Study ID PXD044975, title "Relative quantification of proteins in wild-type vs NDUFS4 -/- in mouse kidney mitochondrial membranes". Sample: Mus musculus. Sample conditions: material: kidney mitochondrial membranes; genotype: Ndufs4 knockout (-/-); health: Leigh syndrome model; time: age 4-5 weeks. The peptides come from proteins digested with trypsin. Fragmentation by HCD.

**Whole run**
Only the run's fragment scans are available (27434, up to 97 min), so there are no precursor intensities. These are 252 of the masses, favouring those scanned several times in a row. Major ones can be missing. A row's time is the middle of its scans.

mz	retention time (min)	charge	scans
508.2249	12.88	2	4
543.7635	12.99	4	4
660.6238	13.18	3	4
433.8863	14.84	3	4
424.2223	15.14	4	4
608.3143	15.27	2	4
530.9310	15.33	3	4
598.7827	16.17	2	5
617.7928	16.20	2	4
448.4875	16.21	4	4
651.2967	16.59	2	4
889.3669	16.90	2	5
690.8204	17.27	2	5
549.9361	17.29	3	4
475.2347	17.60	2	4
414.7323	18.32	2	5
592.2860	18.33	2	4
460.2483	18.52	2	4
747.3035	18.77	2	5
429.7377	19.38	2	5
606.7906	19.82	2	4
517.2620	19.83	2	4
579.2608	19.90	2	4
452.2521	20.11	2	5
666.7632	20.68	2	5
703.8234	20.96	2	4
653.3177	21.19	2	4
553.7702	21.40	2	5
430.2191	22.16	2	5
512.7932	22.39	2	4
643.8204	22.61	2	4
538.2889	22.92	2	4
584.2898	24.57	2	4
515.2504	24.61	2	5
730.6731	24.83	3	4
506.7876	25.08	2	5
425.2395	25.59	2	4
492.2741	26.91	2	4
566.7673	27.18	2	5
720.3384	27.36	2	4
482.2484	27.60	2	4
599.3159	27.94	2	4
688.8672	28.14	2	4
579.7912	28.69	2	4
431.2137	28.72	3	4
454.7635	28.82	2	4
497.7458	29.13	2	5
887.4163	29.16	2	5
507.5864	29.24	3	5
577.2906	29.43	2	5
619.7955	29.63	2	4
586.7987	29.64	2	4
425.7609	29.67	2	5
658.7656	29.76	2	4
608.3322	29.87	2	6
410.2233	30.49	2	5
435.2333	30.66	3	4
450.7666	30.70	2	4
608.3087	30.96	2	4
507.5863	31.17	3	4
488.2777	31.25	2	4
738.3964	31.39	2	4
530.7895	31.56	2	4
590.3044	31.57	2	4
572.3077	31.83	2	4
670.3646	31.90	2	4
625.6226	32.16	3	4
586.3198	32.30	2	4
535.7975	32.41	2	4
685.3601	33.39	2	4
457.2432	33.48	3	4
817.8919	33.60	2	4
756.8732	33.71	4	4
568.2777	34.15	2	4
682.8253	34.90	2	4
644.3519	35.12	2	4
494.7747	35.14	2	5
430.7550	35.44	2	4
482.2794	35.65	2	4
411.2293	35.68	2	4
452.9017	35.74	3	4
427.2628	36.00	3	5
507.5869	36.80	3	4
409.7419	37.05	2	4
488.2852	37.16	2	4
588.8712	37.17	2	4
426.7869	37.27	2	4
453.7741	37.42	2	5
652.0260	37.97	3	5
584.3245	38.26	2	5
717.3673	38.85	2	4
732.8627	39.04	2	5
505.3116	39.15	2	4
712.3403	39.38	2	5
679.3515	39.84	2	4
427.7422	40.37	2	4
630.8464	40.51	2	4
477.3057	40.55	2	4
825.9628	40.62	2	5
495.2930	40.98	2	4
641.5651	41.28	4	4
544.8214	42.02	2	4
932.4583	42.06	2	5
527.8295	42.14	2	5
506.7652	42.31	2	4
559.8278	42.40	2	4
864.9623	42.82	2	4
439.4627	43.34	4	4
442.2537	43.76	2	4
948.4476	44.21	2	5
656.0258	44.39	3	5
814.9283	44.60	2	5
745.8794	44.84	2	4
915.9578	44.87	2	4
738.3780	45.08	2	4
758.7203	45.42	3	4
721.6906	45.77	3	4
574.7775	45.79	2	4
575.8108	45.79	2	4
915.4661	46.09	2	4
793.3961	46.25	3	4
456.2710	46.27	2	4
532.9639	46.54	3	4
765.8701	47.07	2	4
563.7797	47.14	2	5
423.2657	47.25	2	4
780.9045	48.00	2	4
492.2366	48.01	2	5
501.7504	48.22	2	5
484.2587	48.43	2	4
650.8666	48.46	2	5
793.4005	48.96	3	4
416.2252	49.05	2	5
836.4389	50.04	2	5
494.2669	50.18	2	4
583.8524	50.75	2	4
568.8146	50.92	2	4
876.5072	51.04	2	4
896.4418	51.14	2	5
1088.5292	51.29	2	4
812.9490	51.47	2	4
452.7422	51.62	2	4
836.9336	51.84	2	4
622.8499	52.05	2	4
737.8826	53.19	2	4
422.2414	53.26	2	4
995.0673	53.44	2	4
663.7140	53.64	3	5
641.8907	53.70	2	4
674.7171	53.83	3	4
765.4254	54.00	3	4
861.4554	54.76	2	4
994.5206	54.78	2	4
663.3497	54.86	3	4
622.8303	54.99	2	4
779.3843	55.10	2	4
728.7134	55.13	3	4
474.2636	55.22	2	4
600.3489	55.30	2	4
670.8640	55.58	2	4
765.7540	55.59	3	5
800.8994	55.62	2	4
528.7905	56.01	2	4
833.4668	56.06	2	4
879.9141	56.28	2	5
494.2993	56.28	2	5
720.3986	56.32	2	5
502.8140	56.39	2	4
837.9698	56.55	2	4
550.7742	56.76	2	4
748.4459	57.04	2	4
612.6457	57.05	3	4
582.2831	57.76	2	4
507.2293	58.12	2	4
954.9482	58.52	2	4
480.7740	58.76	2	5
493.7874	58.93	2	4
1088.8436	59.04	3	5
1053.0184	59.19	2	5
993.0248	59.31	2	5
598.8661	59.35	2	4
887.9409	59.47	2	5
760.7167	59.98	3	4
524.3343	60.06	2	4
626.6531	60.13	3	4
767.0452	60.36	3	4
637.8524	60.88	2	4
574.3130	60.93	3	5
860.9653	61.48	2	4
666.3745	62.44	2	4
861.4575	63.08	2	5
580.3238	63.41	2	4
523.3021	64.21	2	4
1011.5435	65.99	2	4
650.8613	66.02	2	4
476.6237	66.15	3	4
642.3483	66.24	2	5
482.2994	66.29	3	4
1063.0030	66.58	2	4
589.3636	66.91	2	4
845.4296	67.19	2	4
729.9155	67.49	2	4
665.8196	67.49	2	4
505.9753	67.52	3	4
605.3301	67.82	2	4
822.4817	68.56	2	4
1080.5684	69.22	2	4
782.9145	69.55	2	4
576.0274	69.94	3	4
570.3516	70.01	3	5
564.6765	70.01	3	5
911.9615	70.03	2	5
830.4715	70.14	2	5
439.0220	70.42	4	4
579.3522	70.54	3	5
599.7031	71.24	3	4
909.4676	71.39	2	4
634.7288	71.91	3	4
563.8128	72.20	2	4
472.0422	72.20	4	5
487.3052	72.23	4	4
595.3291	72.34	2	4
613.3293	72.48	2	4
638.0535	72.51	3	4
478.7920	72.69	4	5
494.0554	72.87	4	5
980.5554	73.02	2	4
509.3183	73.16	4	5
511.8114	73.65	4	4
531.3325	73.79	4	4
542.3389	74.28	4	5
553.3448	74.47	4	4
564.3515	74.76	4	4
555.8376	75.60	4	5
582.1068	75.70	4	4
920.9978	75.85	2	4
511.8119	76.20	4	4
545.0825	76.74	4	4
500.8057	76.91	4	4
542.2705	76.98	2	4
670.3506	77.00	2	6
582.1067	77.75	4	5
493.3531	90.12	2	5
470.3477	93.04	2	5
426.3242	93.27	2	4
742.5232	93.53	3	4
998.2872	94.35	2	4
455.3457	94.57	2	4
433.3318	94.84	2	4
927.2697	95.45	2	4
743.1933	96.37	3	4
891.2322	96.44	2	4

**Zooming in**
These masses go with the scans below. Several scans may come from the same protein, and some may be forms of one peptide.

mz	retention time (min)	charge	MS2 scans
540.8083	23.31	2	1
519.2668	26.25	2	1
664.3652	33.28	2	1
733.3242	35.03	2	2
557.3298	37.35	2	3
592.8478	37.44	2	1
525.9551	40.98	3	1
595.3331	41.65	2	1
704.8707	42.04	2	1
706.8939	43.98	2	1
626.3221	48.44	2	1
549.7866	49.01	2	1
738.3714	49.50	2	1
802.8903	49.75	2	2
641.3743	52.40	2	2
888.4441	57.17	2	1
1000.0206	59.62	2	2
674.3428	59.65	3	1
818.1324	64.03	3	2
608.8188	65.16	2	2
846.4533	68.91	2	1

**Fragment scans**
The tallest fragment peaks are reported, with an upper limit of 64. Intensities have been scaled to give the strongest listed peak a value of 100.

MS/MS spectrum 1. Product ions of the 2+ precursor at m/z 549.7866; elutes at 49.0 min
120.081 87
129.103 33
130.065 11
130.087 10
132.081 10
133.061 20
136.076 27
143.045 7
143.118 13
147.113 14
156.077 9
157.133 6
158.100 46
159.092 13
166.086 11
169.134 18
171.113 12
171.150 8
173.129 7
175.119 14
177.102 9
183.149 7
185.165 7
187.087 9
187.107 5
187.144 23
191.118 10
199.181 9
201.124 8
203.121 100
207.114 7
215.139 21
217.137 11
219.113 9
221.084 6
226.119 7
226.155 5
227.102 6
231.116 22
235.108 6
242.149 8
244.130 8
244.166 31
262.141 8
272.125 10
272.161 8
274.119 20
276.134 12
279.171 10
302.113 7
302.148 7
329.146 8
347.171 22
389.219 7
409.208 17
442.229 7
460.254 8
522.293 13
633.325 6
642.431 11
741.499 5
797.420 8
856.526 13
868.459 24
Ion assignments:
y1 +K 147.113
y2 +D 262.141
y3 +F 409.208
y4 +L 522.293
y6 +FQ 797.420
y7 +A 868.459
b2 +MV 231.116
y1-H2O 129.103
y1-NH3 130.087
y2-H2O 244.130
y5-NH3 633.325
a2 203.121
AFQ internal 347.171
FQL internal 389.219
AFQL internal 460.254
F immonium 120.081
Best match: MVAFQLFDK (prob. 99%)
Source protein: Electrogenic aspartate/glutamate antiporter SLC25A13, mitochondrial (Slc25a13, Q9QXX4)

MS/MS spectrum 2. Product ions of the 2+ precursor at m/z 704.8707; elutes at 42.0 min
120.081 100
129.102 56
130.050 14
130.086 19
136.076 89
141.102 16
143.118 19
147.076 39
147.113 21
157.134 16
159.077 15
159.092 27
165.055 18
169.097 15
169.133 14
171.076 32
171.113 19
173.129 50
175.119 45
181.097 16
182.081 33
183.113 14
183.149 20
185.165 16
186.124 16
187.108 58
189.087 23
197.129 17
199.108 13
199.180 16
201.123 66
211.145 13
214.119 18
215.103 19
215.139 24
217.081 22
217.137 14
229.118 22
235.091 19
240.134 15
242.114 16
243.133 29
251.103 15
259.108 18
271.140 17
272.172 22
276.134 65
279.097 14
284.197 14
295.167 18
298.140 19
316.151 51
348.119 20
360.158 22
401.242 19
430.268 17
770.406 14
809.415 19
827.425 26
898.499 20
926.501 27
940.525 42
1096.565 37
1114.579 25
Ion assignments:
y1 +Y 182.081
y2 +L 295.167
b2 +EL 243.133
b6 770.406
b7 +G 827.425
b8 +V 926.501
b10 +TS 1114.579
b7-H2O 809.415
b10-H2O 1096.565
a2 215.139
a8 898.499
VTSL internal 401.242
Y immonium 136.076
Best match: ELIREEGVTSLY (prob. 99%)
Source protein: Mitochondrial carnitine/acylcarnitine carrier protein (Slc25a20, Q9Z2Z6)

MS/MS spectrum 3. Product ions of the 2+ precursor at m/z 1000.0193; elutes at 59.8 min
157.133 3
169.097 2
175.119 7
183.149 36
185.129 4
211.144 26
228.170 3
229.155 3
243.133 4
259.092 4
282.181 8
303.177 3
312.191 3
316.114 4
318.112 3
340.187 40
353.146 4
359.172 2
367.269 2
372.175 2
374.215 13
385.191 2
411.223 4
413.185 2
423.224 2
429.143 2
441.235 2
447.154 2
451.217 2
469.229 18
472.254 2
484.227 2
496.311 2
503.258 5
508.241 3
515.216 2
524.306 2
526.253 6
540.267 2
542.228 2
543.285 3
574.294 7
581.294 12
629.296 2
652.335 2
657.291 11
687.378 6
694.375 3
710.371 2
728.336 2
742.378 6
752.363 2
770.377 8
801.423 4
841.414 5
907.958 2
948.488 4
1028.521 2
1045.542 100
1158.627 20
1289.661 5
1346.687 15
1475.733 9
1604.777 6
Ion assignments:
y1 +R 175.119
y2 +Q 303.177
y3 +A 374.215
y4 +E 503.258
y5 +A 574.294
y6 +L 687.378
y7 +N 801.423
y8 +F 948.488
y9 +P 1045.542
y10 +L 1158.627
y11 +M 1289.661
y12 +G 1346.687
y13 +E 1475.733
y14 +E 1604.777
y16²⁺ +PL 907.958
b2 +IA 185.129
b3 +P 282.181
b5 +LE 524.306
b7 +EG 710.371
b8 +M 841.414
y9-NH3 1028.521
a2 157.133
a5 496.311
AP internal 169.097
PL-CO internal 183.149
PL internal 211.144
LE internal 243.133
EE internal 259.092
EEG internal 316.114
EGM internal 318.112
PLE internal 340.187
PFN internal 359.172
LEE internal 372.175
APLE internal 411.223
EEGM internal 447.154
PLEE internal 469.229
LPFN internal 472.254
PLEEG internal 526.253
PLEEGM internal 657.291
Best match: IAPLEEGMLPFNLAEAQR (prob. 99%)
Source protein: Electrogenic aspartate/glutamate antiporter SLC25A13, mitochondrial (Slc25a13, Q9QXX4)

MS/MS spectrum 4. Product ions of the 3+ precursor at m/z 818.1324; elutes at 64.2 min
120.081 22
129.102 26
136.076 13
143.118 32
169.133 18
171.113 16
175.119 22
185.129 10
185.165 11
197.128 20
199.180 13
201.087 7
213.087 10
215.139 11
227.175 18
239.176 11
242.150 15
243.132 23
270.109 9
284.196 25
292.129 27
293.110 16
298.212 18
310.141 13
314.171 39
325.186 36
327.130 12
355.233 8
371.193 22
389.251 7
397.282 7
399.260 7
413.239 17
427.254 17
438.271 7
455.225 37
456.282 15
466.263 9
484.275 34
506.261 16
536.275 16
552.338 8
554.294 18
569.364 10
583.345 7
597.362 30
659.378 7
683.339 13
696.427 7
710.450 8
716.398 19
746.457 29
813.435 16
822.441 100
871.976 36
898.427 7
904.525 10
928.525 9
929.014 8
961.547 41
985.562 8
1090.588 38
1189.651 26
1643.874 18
Ion assignments:
y1 +R 175.119
y3 +TL 389.251
y6 +PLF 746.457
y8 +GT 904.525
y9 +G 961.547
y10 +E 1090.588
y11 +V 1189.651
y12²⁺ +K 659.378
y14²⁺ +GG 716.398
y16 +PD 1643.874
y16²⁺ 822.441
y17²⁺ +V 871.976
y18²⁺ +L 928.525
b2 +GI 171.113
b3 +I 284.196
b4 +E 413.239
b5 +A 484.275
b6 +L 597.362
b7 +L 710.450
y16-H2O²⁺ 813.435
b5-H2O 466.263
a2 143.118
a5 456.282
a6 569.364
VP-CO internal 169.133
AL internal 185.129
VP internal 197.128
II-CO internal 199.180
EA internal 201.087
PD internal 213.087
TL internal 215.139
II internal 227.175
IE internal 243.132
PDG internal 270.109
ALL internal 298.212
IEA internal 314.171
PDGG internal 327.130
ALLV internal 397.282
IIEA internal 427.254
PDGGK internal 455.225
PDGGKV internal 554.294
F immonium 120.081
Best match: GIIEALLVPDGGKVEGGTPLFTLR (prob. 99%)
Source protein: Dihydrolipoyllysine-residue succinyltransferase component of 2-oxoglutarate dehydrogenase complex, mitochondrial (Dlst, Q9D2G2)

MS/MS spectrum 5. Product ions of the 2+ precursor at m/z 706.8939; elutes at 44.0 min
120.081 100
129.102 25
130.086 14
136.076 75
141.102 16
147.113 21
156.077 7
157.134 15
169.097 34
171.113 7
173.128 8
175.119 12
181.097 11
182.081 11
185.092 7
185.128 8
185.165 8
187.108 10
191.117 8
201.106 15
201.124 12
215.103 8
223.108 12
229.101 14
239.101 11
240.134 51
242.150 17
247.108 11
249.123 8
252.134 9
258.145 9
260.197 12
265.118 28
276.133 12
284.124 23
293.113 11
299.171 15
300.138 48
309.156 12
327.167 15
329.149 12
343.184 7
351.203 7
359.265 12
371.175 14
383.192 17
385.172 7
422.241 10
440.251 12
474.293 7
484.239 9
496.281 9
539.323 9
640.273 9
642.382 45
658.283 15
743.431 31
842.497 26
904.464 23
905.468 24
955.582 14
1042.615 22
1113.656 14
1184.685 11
Ion assignments:
y1 +K 147.113
y2 +I 260.197
y3 +V 359.265
y4 +D 474.293
y6 +PA 642.382
y7 +T 743.431
y8 +V 842.497
y9 +L 955.582
y10 +S 1042.615
y11 +A 1113.656
y12 +A 1184.685
b2 +MP 229.101
b3 +A 300.138
b4 +A 371.175
y1-H2O 129.102
y1-NH3 130.086
a2 201.106
PAA internal 240.134
PAD internal 284.124
PAAS internal 327.167
PADV internal 383.192
TPAD internal 385.172
PAASL internal 440.251
PADVI internal 496.281
PAASLV internal 539.323
Best match: MPAASLVTPADVIK (prob. 99%)
Source protein: Electrogenic aspartate/glutamate antiporter SLC25A13, mitochondrial (Slc25a13, Q9QXX4)

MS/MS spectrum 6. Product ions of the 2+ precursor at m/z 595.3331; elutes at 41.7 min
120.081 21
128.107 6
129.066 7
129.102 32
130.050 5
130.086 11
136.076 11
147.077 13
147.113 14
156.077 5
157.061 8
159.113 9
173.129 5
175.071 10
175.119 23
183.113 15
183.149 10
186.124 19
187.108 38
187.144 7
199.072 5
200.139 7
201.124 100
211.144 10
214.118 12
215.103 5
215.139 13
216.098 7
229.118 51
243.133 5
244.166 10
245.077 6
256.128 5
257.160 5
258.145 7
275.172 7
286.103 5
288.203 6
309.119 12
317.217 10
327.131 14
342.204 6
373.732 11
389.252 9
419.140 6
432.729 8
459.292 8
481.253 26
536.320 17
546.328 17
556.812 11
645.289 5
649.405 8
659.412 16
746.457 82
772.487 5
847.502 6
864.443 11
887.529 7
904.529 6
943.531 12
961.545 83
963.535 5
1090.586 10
Compared with scan 4, the neutral mass is about 1262.72 Da lighter. The peaks in common include scan 4's y1, y3, y6, y8, y9 and y10.
Ion assignments:
y1 +R 175.119
y2 +L 288.203
y3 +T 389.252
y4 +F 536.320
y5 +L 649.405
y6 +P 746.457
y6²⁺ 373.732
y7 +T 847.502
y8 +G 904.529
y9 +G 961.545
y10 +E 1090.586
b2 +VE 229.118
y9-H2O 943.531
a2 201.124
a3 258.145
PL-CO internal 183.149
TL-CO internal 187.144
PL internal 211.144
TL internal 215.139
GGT internal 216.098
GTP internal 256.128
F immonium 120.081
Best match: VEGGTPLFTLR (prob. 99%)
Source protein: Dihydrolipoyllysine-residue succinyltransferase component of 2-oxoglutarate dehydrogenase complex, mitochondrial (Dlst, Q9D2G2)
Probably mixed in: SSEDLLSALQK [z=2] - y1 147.113, b2 175.071, y2 275.172, b4 419.140, y4 459.292, y5 546.328, y6 659.412

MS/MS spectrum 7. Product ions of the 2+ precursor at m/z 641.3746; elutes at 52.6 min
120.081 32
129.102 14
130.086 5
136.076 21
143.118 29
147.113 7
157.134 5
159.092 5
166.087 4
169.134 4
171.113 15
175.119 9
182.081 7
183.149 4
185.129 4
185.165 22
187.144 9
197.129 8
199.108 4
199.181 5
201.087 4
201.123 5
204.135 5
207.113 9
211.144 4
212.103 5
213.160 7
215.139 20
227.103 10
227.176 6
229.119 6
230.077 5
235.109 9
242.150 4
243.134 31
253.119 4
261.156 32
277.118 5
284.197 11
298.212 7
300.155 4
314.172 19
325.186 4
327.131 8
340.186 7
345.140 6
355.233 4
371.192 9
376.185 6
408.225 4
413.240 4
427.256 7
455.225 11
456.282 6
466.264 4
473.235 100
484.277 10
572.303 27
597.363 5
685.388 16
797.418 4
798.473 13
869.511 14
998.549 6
Compared with scan 4, the neutral mass is about 1170.64 Da lighter. The peaks in common include that scan's b2, b3, b4, b5 and b6. Shifted by that mass: scan 4's y16 to 473.235 (y5 here).
Ion assignments:
y1 +K 147.113
y2 +G 204.135
y3 +G 261.156
y4 +D 376.185
y5 +P 473.235
y6 +V 572.303
y7 +L 685.388
y8 +L 798.473
y9 +A 869.511
y10 +E 998.549
b2 +GI 171.113
b3 +I 284.197
b4 +E 413.240
b5 +A 484.277
b6 +L 597.363
y1-H2O 129.102
y1-NH3 130.086
y5-H2O 455.225
b5-H2O 466.264
a2 143.118
a5 456.282
AL-CO internal 157.134
VP-CO internal 169.134
AL internal 185.129
LV-CO internal 185.165
VP internal 197.129
II-CO internal 199.181
EA internal 201.087
LV internal 213.160
IE-CO internal 215.139
II internal 227.176
DGG internal 230.077
IE internal 243.134
ALL internal 298.212
IEA internal 314.172
PDGG internal 327.131
IIEA internal 427.256
Best match: GIIEALLVPDGGK (prob. 99%)
Source protein: Dihydrolipoyllysine-residue succinyltransferase component of 2-oxoglutarate dehydrogenase complex, mitochondrial (Dlst, Q9D2G2)

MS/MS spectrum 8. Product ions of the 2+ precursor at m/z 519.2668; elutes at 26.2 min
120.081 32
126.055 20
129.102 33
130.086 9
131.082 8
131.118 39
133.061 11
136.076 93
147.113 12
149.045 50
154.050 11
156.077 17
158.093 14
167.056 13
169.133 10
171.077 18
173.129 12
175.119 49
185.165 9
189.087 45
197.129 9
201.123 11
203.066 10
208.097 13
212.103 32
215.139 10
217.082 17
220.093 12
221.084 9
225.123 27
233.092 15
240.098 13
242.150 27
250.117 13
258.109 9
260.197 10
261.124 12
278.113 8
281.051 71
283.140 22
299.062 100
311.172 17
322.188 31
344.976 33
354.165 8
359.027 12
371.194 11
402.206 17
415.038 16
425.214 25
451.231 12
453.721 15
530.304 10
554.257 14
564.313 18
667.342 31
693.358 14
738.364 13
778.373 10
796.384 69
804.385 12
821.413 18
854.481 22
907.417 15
Ion assignments:
y1 +R 175.119
y3 +SY 425.214
y4 +E 554.257
y5 +L 667.342
y6 +E 796.384
b2 +LQ 242.150
b3 +E 371.194
y1-NH3 158.093
y6-H2O 778.373
y7-NH3 907.417
y7-H2O²⁺ 453.721
b2-NH3 225.123
b3-NH3 354.165
Y immonium 136.076
Best match: LQELESYR (prob. 99%)
Source protein: Dehydrogenase/reductase SDR family member 6 (Bdh2, Q8JZV9)

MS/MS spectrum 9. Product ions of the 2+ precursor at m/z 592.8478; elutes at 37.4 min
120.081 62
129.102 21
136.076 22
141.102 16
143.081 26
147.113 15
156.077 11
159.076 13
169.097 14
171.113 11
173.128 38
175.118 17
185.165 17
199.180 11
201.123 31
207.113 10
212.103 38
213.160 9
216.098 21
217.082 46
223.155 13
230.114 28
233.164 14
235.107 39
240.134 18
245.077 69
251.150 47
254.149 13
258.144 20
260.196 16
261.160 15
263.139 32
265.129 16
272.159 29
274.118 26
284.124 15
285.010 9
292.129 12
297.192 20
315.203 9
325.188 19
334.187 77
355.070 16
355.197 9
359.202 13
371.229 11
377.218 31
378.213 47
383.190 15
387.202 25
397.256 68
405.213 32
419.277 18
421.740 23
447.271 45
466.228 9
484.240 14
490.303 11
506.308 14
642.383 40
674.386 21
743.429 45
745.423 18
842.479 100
Against scan 5, the neutral mass is about 228.09 Da lighter. Recurring here: that scan's y1, y2, y6 and y7. Moved by the same mass: that scan's b4 to 143.081 (b2 here).
Ion assignments:
y1 +K 147.113
y2 +I 260.196
y6 642.383
y7 +T 743.429
b2 +AA 143.081
b3 +S 230.114
y1-H2O 129.102
b3-H2O 212.103
b4-H2O 325.188
Best match: AASLVTPADVIK (prob. 90%)
Source protein: Electrogenic aspartate/glutamate antiporter SLC25A13, mitochondrial (Slc25a13, Q9QXX4) (or a close relative)

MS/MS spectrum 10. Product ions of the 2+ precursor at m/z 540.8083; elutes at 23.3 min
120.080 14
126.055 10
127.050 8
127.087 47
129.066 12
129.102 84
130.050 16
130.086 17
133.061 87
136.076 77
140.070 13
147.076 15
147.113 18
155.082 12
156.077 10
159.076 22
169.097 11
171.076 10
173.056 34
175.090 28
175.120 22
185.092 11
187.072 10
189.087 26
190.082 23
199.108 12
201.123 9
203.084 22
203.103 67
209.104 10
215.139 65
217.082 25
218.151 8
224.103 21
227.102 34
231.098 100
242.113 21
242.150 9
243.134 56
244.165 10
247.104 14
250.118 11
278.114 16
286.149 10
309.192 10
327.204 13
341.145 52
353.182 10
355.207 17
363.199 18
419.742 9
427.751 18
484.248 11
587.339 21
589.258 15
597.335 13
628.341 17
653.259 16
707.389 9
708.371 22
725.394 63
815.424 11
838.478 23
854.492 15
Ion assignments:
y1 +K 147.113
y2 +A 218.151
y3 +H 355.207
y4 +E 484.248
y5 +L 597.335
y6 +Q 725.394
y6²⁺ 363.199
y7 +I 838.478
y7²⁺ 419.742
b2 +LE 243.134
y1-H2O 129.102
y1-NH3 130.086
y2-NH3 201.123
y6-H2O 707.389
y6-NH3 708.371
a2 215.139
Best match: LEIQLEHAK (prob. 99%)
Source protein: Electrogenic aspartate/glutamate antiporter SLC25A13, mitochondrial (Slc25a13, Q9QXX4)

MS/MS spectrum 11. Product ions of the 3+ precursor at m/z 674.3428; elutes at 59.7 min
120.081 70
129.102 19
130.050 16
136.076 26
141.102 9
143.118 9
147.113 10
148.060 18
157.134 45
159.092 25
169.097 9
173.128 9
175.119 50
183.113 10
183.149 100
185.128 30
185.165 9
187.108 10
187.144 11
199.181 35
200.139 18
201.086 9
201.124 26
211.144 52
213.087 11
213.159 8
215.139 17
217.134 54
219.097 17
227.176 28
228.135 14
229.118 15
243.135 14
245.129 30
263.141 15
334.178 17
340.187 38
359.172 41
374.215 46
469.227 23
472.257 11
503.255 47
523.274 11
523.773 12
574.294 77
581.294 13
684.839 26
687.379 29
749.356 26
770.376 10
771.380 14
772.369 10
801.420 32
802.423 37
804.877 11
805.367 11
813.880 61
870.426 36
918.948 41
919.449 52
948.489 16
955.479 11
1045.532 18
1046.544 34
Compared with scan 3, the neutral mass is about 21.98 Da heavier. Shared peaks include scan 3's y1, y3, y4, y5, y6, y7, y8 and y9. Moved by the same mass, divided by the ion's charge: scan 3's y16²⁺ to 918.948.
Ion assignments:
y1 +R 175.119
y3 +AQ 374.215
y4 +E 503.255
y5 +A 574.294
y6 +L 687.379
y7 +N 801.420
y8 +F 948.489
y9 +P 1045.532
y9²⁺ 523.274
y13²⁺ 749.356
y14²⁺ +E 813.880
y15²⁺ +L 870.426
y16²⁺ +P 918.948
b2 +IA 185.128
y14-H2O²⁺ 804.877
y14-NH3²⁺ 805.367
a2 157.134
PLE internal 340.187
PFN internal 359.172
LPFN internal 472.257
F immonium 120.081
y9²⁺ M+1 523.773
y16²⁺ M+1 919.449
Best match: IAPLEEGMLPFNLAEAQR with a sodium ion in place of a proton (+21.982 Da) (unlocalised) (prob. 90%)
Source protein: Electrogenic aspartate/glutamate antiporter SLC25A13, mitochondrial (Slc25a13, Q9QXX4)

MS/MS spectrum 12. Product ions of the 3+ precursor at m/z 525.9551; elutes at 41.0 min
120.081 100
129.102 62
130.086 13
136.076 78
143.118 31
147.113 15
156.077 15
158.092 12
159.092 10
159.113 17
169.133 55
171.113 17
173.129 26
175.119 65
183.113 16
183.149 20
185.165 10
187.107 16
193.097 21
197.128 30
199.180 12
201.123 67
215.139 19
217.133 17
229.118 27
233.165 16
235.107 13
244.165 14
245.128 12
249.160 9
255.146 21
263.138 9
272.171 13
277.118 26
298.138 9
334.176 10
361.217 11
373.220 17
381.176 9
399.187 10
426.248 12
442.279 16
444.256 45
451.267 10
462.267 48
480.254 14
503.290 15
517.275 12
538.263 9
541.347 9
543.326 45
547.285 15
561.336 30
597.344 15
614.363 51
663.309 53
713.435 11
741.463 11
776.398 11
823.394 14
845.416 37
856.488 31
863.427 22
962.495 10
Ion assignments:
y1 +R 175.119
y2 +P 272.171
y3 +T 373.220
y4 +A 444.256
y5 +V 543.326
y6 +A 614.363
y7 +V 713.435
b5 663.309
b6 +I 776.398
b7 +S 863.427
b8 +V 962.495
b9²⁺ +A 517.275
y1-NH3 158.092
y2-NH3 255.146
y4-H2O 426.248
y6-NH3 597.344
b7-H2O 845.416
Y immonium 136.076
Best match: RDYIDISVAVATPR (prob. 99%)
Source protein: Dihydrolipoyllysine-residue succinyltransferase component of 2-oxoglutarate dehydrogenase complex, mitochondrial (Dlst, Q9D2G2)

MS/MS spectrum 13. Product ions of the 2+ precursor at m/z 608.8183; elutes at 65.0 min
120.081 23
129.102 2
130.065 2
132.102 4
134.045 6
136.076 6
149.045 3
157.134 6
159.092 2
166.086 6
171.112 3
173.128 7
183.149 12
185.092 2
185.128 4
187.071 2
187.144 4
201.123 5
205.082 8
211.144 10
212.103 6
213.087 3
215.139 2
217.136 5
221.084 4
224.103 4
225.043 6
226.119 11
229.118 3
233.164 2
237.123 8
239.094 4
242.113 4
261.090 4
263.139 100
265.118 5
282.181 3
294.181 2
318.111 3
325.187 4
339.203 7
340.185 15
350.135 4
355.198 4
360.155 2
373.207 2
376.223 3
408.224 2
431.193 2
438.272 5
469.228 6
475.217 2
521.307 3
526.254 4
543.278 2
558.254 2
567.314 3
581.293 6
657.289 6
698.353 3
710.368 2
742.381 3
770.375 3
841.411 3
Against scan 3, the neutral mass is about 782.40 Da lighter. The peaks in common include scan 3's b2, b3, b7 and b8. Moved by the same mass: scan 3's y8 to 166.086 (y1 here), y9 to 263.139 (y2 here), y10 to 376.223 (y3 here).
Ion assignments:
y1 +F 166.086
y2 +P 263.139
y3 +L 376.223
b2 +IA 185.128
b3 +P 282.181
b7 710.368
b8 +M 841.411
a2 157.134
EGM internal 318.111
PLE internal 340.185
EGML internal 431.193
PLEE internal 469.228
PLEEG internal 526.254
PLEEGM internal 657.289
F immonium 120.081
Best match: IAPLEEGMLPF (prob. 99%)
Source protein: Electrogenic aspartate/glutamate antiporter SLC25A13, mitochondrial (Slc25a13, Q9QXX4)

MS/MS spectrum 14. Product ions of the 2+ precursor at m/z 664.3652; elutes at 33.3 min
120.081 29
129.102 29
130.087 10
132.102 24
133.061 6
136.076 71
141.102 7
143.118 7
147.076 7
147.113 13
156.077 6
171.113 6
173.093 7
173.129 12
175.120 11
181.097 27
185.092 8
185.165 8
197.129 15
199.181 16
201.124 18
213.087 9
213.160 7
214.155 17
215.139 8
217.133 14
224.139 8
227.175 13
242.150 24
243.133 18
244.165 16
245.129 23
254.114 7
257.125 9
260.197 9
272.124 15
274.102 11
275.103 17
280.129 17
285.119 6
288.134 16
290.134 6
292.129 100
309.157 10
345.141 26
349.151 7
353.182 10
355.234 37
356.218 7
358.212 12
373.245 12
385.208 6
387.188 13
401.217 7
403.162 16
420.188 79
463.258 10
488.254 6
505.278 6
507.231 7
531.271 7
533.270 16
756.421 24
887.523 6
Ion assignments: no ion series assigned
Best match: not identified

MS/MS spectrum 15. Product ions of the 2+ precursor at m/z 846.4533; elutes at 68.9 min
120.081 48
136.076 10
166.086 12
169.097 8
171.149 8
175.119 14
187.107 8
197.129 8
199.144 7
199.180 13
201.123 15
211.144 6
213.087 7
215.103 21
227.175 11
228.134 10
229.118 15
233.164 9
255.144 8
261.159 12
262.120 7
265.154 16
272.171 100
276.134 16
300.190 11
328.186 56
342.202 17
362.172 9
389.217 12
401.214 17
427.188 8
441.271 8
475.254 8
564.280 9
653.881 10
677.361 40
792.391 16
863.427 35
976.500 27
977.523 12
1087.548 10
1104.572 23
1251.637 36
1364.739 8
Ion assignments:
y1 +R 175.119
y2 +P 272.171
y3 +E 401.214
y4 +Y 564.280
y5 +L 677.361
y6 +D 792.391
y7 +A 863.427
y8 +L 976.500
y9 +Q 1104.572
y10 +F 1251.637
b2 +VD 215.103
b3 +I 328.186
b4 +L 441.271
y2-NH3 255.144
y9-NH3 1087.548
a2 187.107
a3 300.190
IL-CO internal 199.180
DI-CO internal 201.123
IL internal 227.175
DI internal 229.118
LF-CO internal 233.164
LF internal 261.159
FQ internal 276.134
DIL internal 342.202
LFQ internal 389.217
F immonium 120.081
Y immonium 136.076
Best match: VDILFQLADLYEPR (prob. 99%)
Source protein: Electrogenic aspartate/glutamate antiporter SLC25A13, mitochondrial (Slc25a13, Q9QXX4)

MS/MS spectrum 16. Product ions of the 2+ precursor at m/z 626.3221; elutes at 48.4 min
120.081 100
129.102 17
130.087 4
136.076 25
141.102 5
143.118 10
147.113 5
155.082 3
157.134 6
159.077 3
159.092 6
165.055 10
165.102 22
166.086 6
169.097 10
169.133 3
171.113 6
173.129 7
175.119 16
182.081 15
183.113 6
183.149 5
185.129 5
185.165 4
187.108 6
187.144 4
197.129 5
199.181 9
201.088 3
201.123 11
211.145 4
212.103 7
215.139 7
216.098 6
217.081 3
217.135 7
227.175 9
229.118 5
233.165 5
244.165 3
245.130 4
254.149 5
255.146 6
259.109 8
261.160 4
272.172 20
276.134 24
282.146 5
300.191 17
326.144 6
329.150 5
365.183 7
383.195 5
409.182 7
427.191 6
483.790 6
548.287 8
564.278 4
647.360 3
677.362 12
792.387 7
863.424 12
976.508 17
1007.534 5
Compared with scan 15, this peptide measures about 440.26 Da lighter. Shared peaks include that scan's y1, y2, y4, y5, y6, y7 and y8.
Ion assignments:
y1 +R 175.119
y2 +P 272.172
y4 +YE 564.278
y5 +L 677.362
y6 +D 792.387
y7 +A 863.424
y8 +L 976.508
b2 +FQ 276.134
y2-NH3 255.146
b2-NH3 259.109
LA-CO internal 157.134
LA internal 185.129
DL-CO internal 201.123
DL internal 229.118
F immonium 120.081
Y immonium 136.076
Best match: FQLADLYEPR (prob. 99%)
Source protein: Electrogenic aspartate/glutamate antiporter SLC25A13, mitochondrial (Slc25a13, Q9QXX4)

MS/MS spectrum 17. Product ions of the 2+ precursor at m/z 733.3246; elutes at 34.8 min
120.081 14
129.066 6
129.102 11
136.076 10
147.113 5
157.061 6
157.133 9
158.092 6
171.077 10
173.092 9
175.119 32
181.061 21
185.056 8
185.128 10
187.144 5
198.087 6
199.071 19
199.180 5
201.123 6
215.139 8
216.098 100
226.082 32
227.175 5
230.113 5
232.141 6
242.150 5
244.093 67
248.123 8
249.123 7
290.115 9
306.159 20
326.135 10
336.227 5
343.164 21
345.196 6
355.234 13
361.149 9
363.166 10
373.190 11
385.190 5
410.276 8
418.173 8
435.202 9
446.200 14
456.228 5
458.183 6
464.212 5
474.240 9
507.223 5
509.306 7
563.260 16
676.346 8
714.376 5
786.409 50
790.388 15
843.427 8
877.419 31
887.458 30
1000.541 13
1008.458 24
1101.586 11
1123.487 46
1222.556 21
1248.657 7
Ion assignments:
y1 +R 175.119
y2 +M 306.159
y3 +E 435.202
y4 +Q 563.260
y5 +I 676.346
y6 +N 790.388
y7 +S 877.419
y8 +M 1008.458
y9 +D 1123.487
y10 +V 1222.556
b2 +NE 244.093
b3 +V 343.164
b4 +D 458.183
y1-NH3 158.092
y3-NH3 418.173
b2-H2O 226.082
b3-NH3 326.135
a2 216.098
IQ internal 242.150
Best match: NEVDMSNIQEMR (prob. 99%)
Source protein: Dihydrolipoyllysine-residue succinyltransferase component of 2-oxoglutarate dehydrogenase complex, mitochondrial (Dlst, Q9D2G2)

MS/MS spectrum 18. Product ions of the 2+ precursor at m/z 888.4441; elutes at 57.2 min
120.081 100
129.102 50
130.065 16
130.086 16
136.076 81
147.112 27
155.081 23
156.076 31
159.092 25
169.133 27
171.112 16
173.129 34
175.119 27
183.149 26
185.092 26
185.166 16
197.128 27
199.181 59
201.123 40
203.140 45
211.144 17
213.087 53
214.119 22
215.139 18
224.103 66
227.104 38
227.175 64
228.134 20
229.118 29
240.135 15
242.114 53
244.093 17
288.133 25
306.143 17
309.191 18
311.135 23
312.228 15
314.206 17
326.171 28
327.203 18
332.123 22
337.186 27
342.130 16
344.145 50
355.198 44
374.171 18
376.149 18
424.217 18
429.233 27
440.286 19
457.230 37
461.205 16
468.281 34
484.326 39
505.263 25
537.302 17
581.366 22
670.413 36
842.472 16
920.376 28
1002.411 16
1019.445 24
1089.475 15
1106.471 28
Ion assignments:
y2 +LA 203.140
y7 670.413
b3 +ASF 306.143
b9 920.376
b10 +V 1019.445
b11 +S 1106.471
b3-H2O 288.133
b10-NH3 1002.411
F immonium 120.081
Best match: ASFANEDGQVSPGSLLLA (prob. 80%) or anything else (prob. 20%)
Source protein: Electrogenic aspartate/glutamate antiporter SLC25A13, mitochondrial (Slc25a13, Q9QXX4), if the peptide is right

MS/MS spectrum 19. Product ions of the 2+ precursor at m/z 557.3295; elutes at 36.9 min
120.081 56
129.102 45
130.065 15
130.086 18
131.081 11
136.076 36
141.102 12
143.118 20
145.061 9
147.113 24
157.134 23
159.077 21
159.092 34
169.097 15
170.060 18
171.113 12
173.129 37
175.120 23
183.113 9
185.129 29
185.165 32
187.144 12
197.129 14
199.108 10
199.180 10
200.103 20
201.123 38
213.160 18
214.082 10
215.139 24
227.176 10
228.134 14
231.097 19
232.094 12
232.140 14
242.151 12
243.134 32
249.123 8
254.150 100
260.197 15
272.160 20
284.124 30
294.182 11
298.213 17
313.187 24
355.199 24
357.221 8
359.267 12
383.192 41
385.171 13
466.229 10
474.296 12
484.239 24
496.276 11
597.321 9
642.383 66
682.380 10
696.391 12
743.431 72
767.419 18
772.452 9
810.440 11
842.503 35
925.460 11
Compared with scan 9, the neutral mass is about 71.04 Da lighter. Recurring here: scan 9's y1, y2, y6 and y7. Shifted by that mass: that scan's b3 to 159.077 (b2 here).
Ion assignments:
y1 +K 147.113
y2 +I 260.197
y3 +V 359.267
y4 +D 474.296
y6 +PA 642.383
y7 +T 743.431
y8 +V 842.503
b2 +AS 159.077
b3 +L 272.160
y1-H2O 129.102
y1-NH3 130.086
b3-H2O 254.150
a2 131.081
PAD internal 284.124
PADV internal 383.192
TPAD internal 385.171
PADVI internal 496.276
Best match: ASLVTPADVIK (prob. 99%)
Source protein: Electrogenic aspartate/glutamate antiporter SLC25A13, mitochondrial (Slc25a13, Q9QXX4) (or a close relative)

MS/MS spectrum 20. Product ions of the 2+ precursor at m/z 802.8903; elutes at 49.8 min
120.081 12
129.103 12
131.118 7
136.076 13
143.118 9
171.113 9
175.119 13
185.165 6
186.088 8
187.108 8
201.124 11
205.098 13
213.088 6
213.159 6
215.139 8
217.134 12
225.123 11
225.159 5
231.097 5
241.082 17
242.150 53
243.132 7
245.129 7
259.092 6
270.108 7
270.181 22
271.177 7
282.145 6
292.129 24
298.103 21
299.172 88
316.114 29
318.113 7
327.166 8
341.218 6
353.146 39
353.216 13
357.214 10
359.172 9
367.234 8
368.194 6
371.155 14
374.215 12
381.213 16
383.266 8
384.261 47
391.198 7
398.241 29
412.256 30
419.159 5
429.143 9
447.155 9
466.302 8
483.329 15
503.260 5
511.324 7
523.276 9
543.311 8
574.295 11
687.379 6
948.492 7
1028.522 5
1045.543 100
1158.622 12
Relative to scan 3, this peptide measures about 394.26 Da lighter. Shared peaks include scan 3's y1, y3, y4, y5, y6, y8, y9 and y10. Shifted by that mass: that scan's b7 to 316.114 (b3 here), b8 to 447.155 (b4 here).
Ion assignments:
y1 +R 175.119
y3 +AQ 374.215
y4 +E 503.260
y5 +A 574.295
y6 +L 687.379
y8 +FN 948.492
y9 +P 1045.543
y9²⁺ 523.276
y10 +L 1158.622
b2 +EE 259.092
b3 +G 316.114
b4 +M 447.155
y9-NH3 1028.522
b2-H2O 241.082
b3-H2O 298.103
b4-H2O 429.143
a2 231.097
a4 419.159
NLA internal 299.172
EGM internal 318.113
PFN internal 359.172
F immonium 120.081
Best match: EEGMLPFNLAEAQR (prob. 99%)
Source protein: Electrogenic aspartate/glutamate antiporter SLC25A13, mitochondrial (Slc25a13, Q9QXX4)

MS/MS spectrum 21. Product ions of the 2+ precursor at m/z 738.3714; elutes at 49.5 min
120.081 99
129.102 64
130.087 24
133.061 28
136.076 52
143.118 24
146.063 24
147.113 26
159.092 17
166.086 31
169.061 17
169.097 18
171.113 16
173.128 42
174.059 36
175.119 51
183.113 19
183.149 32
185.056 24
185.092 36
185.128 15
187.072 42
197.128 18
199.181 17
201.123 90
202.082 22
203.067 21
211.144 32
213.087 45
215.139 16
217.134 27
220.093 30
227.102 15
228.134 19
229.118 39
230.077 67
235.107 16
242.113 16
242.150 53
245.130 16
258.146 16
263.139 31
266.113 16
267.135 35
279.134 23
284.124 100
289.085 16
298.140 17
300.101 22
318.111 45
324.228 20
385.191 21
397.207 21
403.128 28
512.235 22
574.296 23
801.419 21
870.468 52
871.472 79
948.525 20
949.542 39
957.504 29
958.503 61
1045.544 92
Relative to scan 20, the neutral mass is about 129.04 Da lighter. Recurring here: that scan's y1, y5 and y9. Moved by the same mass: that scan's b3 to 187.072 (b2 here), b4 to 318.111 (b3 here).
Ion assignments:
y1 +R 175.119
y5 574.296
y7 +NL 801.419
y9 +PF 1045.544
b2 +EG 187.072
b3 +M 318.111
b2-H2O 169.061
b3-H2O 300.101
F immonium 120.081
Best match: EGMLPFNLAEAQR (prob. 99%)
Source protein: Electrogenic aspartate/glutamate antiporter SLC25A13, mitochondrial (Slc25a13, Q9QXX4)

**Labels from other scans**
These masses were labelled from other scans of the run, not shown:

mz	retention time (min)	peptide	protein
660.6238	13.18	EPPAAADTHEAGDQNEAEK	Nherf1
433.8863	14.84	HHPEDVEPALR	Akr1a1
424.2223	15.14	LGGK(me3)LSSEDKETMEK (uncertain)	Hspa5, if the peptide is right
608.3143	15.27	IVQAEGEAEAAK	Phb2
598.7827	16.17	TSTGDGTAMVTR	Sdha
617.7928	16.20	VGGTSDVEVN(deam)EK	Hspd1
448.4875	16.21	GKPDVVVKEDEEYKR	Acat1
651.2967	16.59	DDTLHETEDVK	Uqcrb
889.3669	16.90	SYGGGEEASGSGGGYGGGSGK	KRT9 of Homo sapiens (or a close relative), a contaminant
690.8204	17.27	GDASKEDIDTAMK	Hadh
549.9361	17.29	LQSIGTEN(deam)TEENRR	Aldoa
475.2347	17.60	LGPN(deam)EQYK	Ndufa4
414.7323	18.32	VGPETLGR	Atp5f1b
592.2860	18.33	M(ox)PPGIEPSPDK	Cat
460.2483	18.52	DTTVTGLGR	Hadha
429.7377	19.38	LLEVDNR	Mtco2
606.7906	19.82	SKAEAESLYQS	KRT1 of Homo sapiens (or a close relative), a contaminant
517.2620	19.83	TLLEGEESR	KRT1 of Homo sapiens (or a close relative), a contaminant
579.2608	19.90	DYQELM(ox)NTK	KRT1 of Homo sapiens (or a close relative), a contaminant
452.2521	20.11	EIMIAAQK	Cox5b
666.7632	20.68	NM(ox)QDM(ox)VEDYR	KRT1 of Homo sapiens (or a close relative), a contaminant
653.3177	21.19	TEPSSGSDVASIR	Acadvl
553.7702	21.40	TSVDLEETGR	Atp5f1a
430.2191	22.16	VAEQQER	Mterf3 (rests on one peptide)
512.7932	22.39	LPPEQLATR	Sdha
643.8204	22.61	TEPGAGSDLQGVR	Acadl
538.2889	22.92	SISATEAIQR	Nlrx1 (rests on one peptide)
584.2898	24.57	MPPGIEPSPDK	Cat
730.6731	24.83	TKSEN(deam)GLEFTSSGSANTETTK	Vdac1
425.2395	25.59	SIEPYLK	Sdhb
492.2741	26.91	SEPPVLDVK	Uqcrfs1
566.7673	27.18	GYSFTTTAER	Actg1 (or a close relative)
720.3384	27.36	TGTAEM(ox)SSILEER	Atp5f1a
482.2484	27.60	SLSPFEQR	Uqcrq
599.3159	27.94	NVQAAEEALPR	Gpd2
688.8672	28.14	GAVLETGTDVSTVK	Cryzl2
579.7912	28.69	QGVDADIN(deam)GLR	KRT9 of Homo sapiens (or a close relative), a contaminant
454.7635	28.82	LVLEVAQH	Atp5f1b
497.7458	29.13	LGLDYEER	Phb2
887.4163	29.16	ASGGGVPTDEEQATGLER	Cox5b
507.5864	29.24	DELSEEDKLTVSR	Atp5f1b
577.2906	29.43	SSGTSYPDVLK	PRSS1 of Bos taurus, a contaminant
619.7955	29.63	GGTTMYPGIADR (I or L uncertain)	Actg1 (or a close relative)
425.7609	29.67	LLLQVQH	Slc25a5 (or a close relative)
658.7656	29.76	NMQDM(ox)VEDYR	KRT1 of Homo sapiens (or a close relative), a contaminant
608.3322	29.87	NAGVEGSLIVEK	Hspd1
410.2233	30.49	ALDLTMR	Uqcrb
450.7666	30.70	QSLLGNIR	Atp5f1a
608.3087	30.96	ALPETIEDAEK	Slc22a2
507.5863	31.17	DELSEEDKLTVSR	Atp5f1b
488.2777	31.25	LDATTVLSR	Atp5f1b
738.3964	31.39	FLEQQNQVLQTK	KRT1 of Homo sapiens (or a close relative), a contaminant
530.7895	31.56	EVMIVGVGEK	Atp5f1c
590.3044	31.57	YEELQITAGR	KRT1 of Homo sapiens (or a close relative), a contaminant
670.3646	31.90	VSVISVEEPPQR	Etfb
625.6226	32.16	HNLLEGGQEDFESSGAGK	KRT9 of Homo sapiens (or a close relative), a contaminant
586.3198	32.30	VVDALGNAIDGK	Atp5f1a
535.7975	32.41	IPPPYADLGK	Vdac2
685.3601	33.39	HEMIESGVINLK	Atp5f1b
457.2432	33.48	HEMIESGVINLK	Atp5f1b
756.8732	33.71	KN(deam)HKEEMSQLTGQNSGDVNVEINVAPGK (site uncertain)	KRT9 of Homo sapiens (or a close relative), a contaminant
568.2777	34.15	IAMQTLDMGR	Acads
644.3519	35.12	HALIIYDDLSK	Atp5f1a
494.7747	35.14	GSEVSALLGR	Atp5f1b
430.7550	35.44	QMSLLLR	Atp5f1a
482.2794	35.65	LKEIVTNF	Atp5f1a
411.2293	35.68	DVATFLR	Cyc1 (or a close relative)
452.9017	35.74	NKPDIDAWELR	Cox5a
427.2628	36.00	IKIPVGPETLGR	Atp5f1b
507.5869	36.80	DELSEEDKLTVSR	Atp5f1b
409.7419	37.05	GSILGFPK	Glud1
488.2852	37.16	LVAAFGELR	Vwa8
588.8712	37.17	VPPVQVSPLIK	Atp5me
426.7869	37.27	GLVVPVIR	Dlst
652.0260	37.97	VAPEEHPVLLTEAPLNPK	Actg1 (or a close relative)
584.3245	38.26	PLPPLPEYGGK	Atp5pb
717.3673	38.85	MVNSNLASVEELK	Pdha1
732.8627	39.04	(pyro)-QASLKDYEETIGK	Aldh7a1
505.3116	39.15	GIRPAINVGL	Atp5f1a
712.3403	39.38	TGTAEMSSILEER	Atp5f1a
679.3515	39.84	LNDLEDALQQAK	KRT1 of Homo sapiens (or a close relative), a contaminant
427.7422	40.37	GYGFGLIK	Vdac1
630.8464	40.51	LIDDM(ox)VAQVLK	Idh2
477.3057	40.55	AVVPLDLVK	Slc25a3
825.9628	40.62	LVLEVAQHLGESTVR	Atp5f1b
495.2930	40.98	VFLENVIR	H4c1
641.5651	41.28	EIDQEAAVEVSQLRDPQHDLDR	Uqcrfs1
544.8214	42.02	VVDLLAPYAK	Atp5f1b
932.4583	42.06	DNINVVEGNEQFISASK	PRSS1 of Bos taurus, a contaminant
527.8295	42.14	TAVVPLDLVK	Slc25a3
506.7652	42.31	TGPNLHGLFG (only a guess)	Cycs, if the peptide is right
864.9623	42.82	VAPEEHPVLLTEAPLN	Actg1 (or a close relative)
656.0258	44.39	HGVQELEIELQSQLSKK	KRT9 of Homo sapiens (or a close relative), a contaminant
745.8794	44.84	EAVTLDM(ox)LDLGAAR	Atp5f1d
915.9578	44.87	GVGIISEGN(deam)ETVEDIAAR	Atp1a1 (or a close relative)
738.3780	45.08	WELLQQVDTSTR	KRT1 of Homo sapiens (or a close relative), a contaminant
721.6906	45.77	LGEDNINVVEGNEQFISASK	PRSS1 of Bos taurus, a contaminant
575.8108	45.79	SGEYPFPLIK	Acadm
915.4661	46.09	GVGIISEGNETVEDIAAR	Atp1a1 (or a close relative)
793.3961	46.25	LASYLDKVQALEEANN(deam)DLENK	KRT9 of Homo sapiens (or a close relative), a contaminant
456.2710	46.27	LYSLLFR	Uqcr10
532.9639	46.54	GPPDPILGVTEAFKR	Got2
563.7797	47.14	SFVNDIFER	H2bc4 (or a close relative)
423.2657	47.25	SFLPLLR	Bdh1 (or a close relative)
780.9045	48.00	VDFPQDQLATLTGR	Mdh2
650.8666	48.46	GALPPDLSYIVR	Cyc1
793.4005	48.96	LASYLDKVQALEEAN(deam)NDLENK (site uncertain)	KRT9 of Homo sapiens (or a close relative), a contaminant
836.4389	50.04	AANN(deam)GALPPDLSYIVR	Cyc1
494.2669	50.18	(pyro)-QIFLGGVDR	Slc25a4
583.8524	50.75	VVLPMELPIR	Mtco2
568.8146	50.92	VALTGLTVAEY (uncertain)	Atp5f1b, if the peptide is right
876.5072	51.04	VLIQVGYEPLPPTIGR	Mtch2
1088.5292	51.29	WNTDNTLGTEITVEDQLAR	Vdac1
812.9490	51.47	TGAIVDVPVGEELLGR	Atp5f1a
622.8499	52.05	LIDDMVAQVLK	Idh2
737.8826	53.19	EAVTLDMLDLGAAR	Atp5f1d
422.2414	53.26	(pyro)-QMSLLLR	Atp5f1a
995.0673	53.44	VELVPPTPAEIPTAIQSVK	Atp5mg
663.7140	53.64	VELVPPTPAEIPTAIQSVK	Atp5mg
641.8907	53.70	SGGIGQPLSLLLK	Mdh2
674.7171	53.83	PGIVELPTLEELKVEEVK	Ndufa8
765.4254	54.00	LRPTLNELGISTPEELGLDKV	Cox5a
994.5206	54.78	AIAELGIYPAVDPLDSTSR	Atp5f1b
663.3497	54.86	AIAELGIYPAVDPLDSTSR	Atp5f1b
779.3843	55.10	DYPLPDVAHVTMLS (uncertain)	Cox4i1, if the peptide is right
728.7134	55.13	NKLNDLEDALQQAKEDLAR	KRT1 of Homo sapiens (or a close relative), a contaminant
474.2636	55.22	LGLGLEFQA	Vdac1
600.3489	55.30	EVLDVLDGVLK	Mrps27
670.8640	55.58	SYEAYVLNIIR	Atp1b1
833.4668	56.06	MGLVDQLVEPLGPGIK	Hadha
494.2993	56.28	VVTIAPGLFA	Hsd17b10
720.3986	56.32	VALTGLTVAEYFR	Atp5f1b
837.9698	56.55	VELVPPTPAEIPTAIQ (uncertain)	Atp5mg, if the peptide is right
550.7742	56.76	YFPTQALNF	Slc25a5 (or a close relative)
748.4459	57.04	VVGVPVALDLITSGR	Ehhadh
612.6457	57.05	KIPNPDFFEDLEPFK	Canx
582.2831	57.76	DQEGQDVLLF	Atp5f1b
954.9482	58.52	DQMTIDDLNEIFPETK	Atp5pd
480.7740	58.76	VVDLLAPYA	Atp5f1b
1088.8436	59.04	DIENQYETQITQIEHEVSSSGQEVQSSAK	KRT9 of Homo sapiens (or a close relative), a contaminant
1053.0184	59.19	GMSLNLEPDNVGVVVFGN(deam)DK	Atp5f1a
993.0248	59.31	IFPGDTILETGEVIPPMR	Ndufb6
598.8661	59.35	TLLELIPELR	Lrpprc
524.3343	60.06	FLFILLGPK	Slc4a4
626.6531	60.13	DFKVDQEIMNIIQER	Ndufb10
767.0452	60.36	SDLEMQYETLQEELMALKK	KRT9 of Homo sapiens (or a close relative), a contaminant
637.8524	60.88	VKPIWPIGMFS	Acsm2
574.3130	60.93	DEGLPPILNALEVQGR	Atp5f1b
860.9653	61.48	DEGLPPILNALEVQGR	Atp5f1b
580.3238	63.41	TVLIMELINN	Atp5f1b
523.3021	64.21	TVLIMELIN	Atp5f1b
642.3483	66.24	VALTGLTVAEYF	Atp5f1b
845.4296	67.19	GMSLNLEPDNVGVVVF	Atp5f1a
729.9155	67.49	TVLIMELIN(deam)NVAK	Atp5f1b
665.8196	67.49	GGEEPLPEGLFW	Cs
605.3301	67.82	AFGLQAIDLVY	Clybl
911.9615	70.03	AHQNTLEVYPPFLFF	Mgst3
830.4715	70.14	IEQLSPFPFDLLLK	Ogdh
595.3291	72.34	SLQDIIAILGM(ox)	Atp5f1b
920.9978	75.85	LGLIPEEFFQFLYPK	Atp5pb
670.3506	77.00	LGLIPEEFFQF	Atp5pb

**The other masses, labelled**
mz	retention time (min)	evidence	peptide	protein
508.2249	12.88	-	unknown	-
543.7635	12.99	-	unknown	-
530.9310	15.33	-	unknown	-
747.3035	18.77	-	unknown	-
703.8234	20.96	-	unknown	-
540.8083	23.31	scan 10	LEIQLEHAK	Slc25a13
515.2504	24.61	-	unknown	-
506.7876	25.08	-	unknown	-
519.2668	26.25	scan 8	LQELESYR	Bdh2
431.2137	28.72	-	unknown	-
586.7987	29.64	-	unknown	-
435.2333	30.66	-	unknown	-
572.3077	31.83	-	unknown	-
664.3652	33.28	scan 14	unknown	-
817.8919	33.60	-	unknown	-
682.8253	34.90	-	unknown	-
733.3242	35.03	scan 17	NEVDMSNIQEMR	Dlst
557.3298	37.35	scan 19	ASLVTPADVIK	Slc25a13 (or a close relative)
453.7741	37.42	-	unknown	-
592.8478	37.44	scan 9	AASLVTPADVIK	Slc25a13 (or a close relative)
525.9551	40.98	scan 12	RDYIDISVAVATPR	Dlst
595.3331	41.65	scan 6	VEGGTPLFTLR	Dlst
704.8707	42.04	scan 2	ELIREEGVTSLY	Slc25a20
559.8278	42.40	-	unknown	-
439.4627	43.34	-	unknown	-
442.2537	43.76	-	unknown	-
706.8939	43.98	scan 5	MPAASLVTPADVIK	Slc25a13
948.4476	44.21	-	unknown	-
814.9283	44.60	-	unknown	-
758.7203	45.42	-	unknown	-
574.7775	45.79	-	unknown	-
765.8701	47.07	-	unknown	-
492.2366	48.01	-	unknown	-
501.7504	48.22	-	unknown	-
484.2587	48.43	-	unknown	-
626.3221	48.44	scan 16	FQLADLYEPR	Slc25a13
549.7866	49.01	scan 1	MVAFQLFDK	Slc25a13
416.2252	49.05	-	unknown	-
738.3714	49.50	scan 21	EGMLPFNLAEAQR	Slc25a13
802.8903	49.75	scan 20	EEGMLPFNLAEAQR	Slc25a13
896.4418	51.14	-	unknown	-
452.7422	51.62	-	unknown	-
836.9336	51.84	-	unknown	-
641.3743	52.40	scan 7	GIIEALLVPDGGK	Dlst
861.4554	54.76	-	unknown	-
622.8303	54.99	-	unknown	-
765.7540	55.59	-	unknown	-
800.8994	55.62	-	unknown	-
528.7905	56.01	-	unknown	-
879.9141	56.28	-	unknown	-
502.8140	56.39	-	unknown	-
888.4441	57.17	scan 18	ASFANEDGQVSPGSLLLA (uncertain)	Slc25a13, if the peptide is right
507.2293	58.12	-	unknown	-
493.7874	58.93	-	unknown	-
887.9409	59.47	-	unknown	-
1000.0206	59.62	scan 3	IAPLEEGMLPFNLAEAQR	Slc25a13
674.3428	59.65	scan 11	IAPLEEGMLPFNLAEAQR, carrying a sodium ion in place of a proton (+21.982 Da) at an undetermined site	Slc25a13
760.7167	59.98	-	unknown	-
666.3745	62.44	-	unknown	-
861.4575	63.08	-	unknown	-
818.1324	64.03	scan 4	GIIEALLVPDGGKVEGGTPLFTLR	Dlst
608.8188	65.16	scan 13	IAPLEEGMLPF	Slc25a13
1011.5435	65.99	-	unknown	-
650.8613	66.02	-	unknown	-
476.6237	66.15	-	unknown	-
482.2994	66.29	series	likely an ethoxylated polymer, in a series 44.026 Da apart in neutral mass	-
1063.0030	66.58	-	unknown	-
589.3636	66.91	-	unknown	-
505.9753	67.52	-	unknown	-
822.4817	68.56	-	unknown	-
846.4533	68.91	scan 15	VDILFQLADLYEPR	Slc25a13
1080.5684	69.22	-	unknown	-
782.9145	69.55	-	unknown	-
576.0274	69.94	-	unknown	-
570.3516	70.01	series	likely an ethoxylated polymer, in a series 44.026 Da apart in neutral mass	-
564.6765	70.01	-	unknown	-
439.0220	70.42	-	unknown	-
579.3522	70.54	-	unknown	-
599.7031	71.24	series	likely an ethoxylated polymer, in a series 44.026 Da apart in neutral mass	-
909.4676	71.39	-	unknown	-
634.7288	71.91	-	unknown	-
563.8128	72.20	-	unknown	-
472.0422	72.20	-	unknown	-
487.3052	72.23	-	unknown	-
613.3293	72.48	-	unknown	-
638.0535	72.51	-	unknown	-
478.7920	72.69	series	likely an ethoxylated polymer, in a series 44.026 Da apart in neutral mass	-
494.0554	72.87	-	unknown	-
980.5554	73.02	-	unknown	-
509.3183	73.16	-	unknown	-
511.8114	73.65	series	likely an ethoxylated polymer, in a series 44.026 Da apart in neutral mass	-
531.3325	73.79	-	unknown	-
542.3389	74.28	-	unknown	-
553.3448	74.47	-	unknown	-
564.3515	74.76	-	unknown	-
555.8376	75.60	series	likely an ethoxylated polymer, in a series 44.026 Da apart in neutral mass	-
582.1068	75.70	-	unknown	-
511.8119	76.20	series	likely an ethoxylated polymer, in a series 44.026 Da apart in neutral mass	-
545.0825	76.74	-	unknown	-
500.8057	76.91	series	likely an ethoxylated polymer, in a series 44.026 Da apart in neutral mass	-
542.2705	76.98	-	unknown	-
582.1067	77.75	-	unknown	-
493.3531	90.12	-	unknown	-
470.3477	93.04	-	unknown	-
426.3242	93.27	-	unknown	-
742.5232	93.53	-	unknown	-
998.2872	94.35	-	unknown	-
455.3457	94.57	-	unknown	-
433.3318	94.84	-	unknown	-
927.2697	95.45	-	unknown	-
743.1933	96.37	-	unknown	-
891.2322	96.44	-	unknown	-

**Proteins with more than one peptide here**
- Scans 1, 3, 5, 9, 10, 11, 13, 15, 16, 19, 20 and 21: 11 peptides of Electrogenic aspartate/glutamate antiporter SLC25A13, mitochondrial (Slc25a13, Q9QXX4). These scans cover residues 93-101, 156-164, 269-282, 293-310 and 533-546 of its 676 residues. 2 of the peptides could also come from a close relative. Scan 18 may belong here too.
- Scans 4, 6, 7, 12 and 17: 5 peptides of Dihydrolipoyllysine-residue succinyltransferase component of 2-oxoglutarate dehydrogenase complex, mitochondrial (Dlst, Q9D2G2). These scans cover residues 122-145, 253-264 and 313-326 of its 454 residues.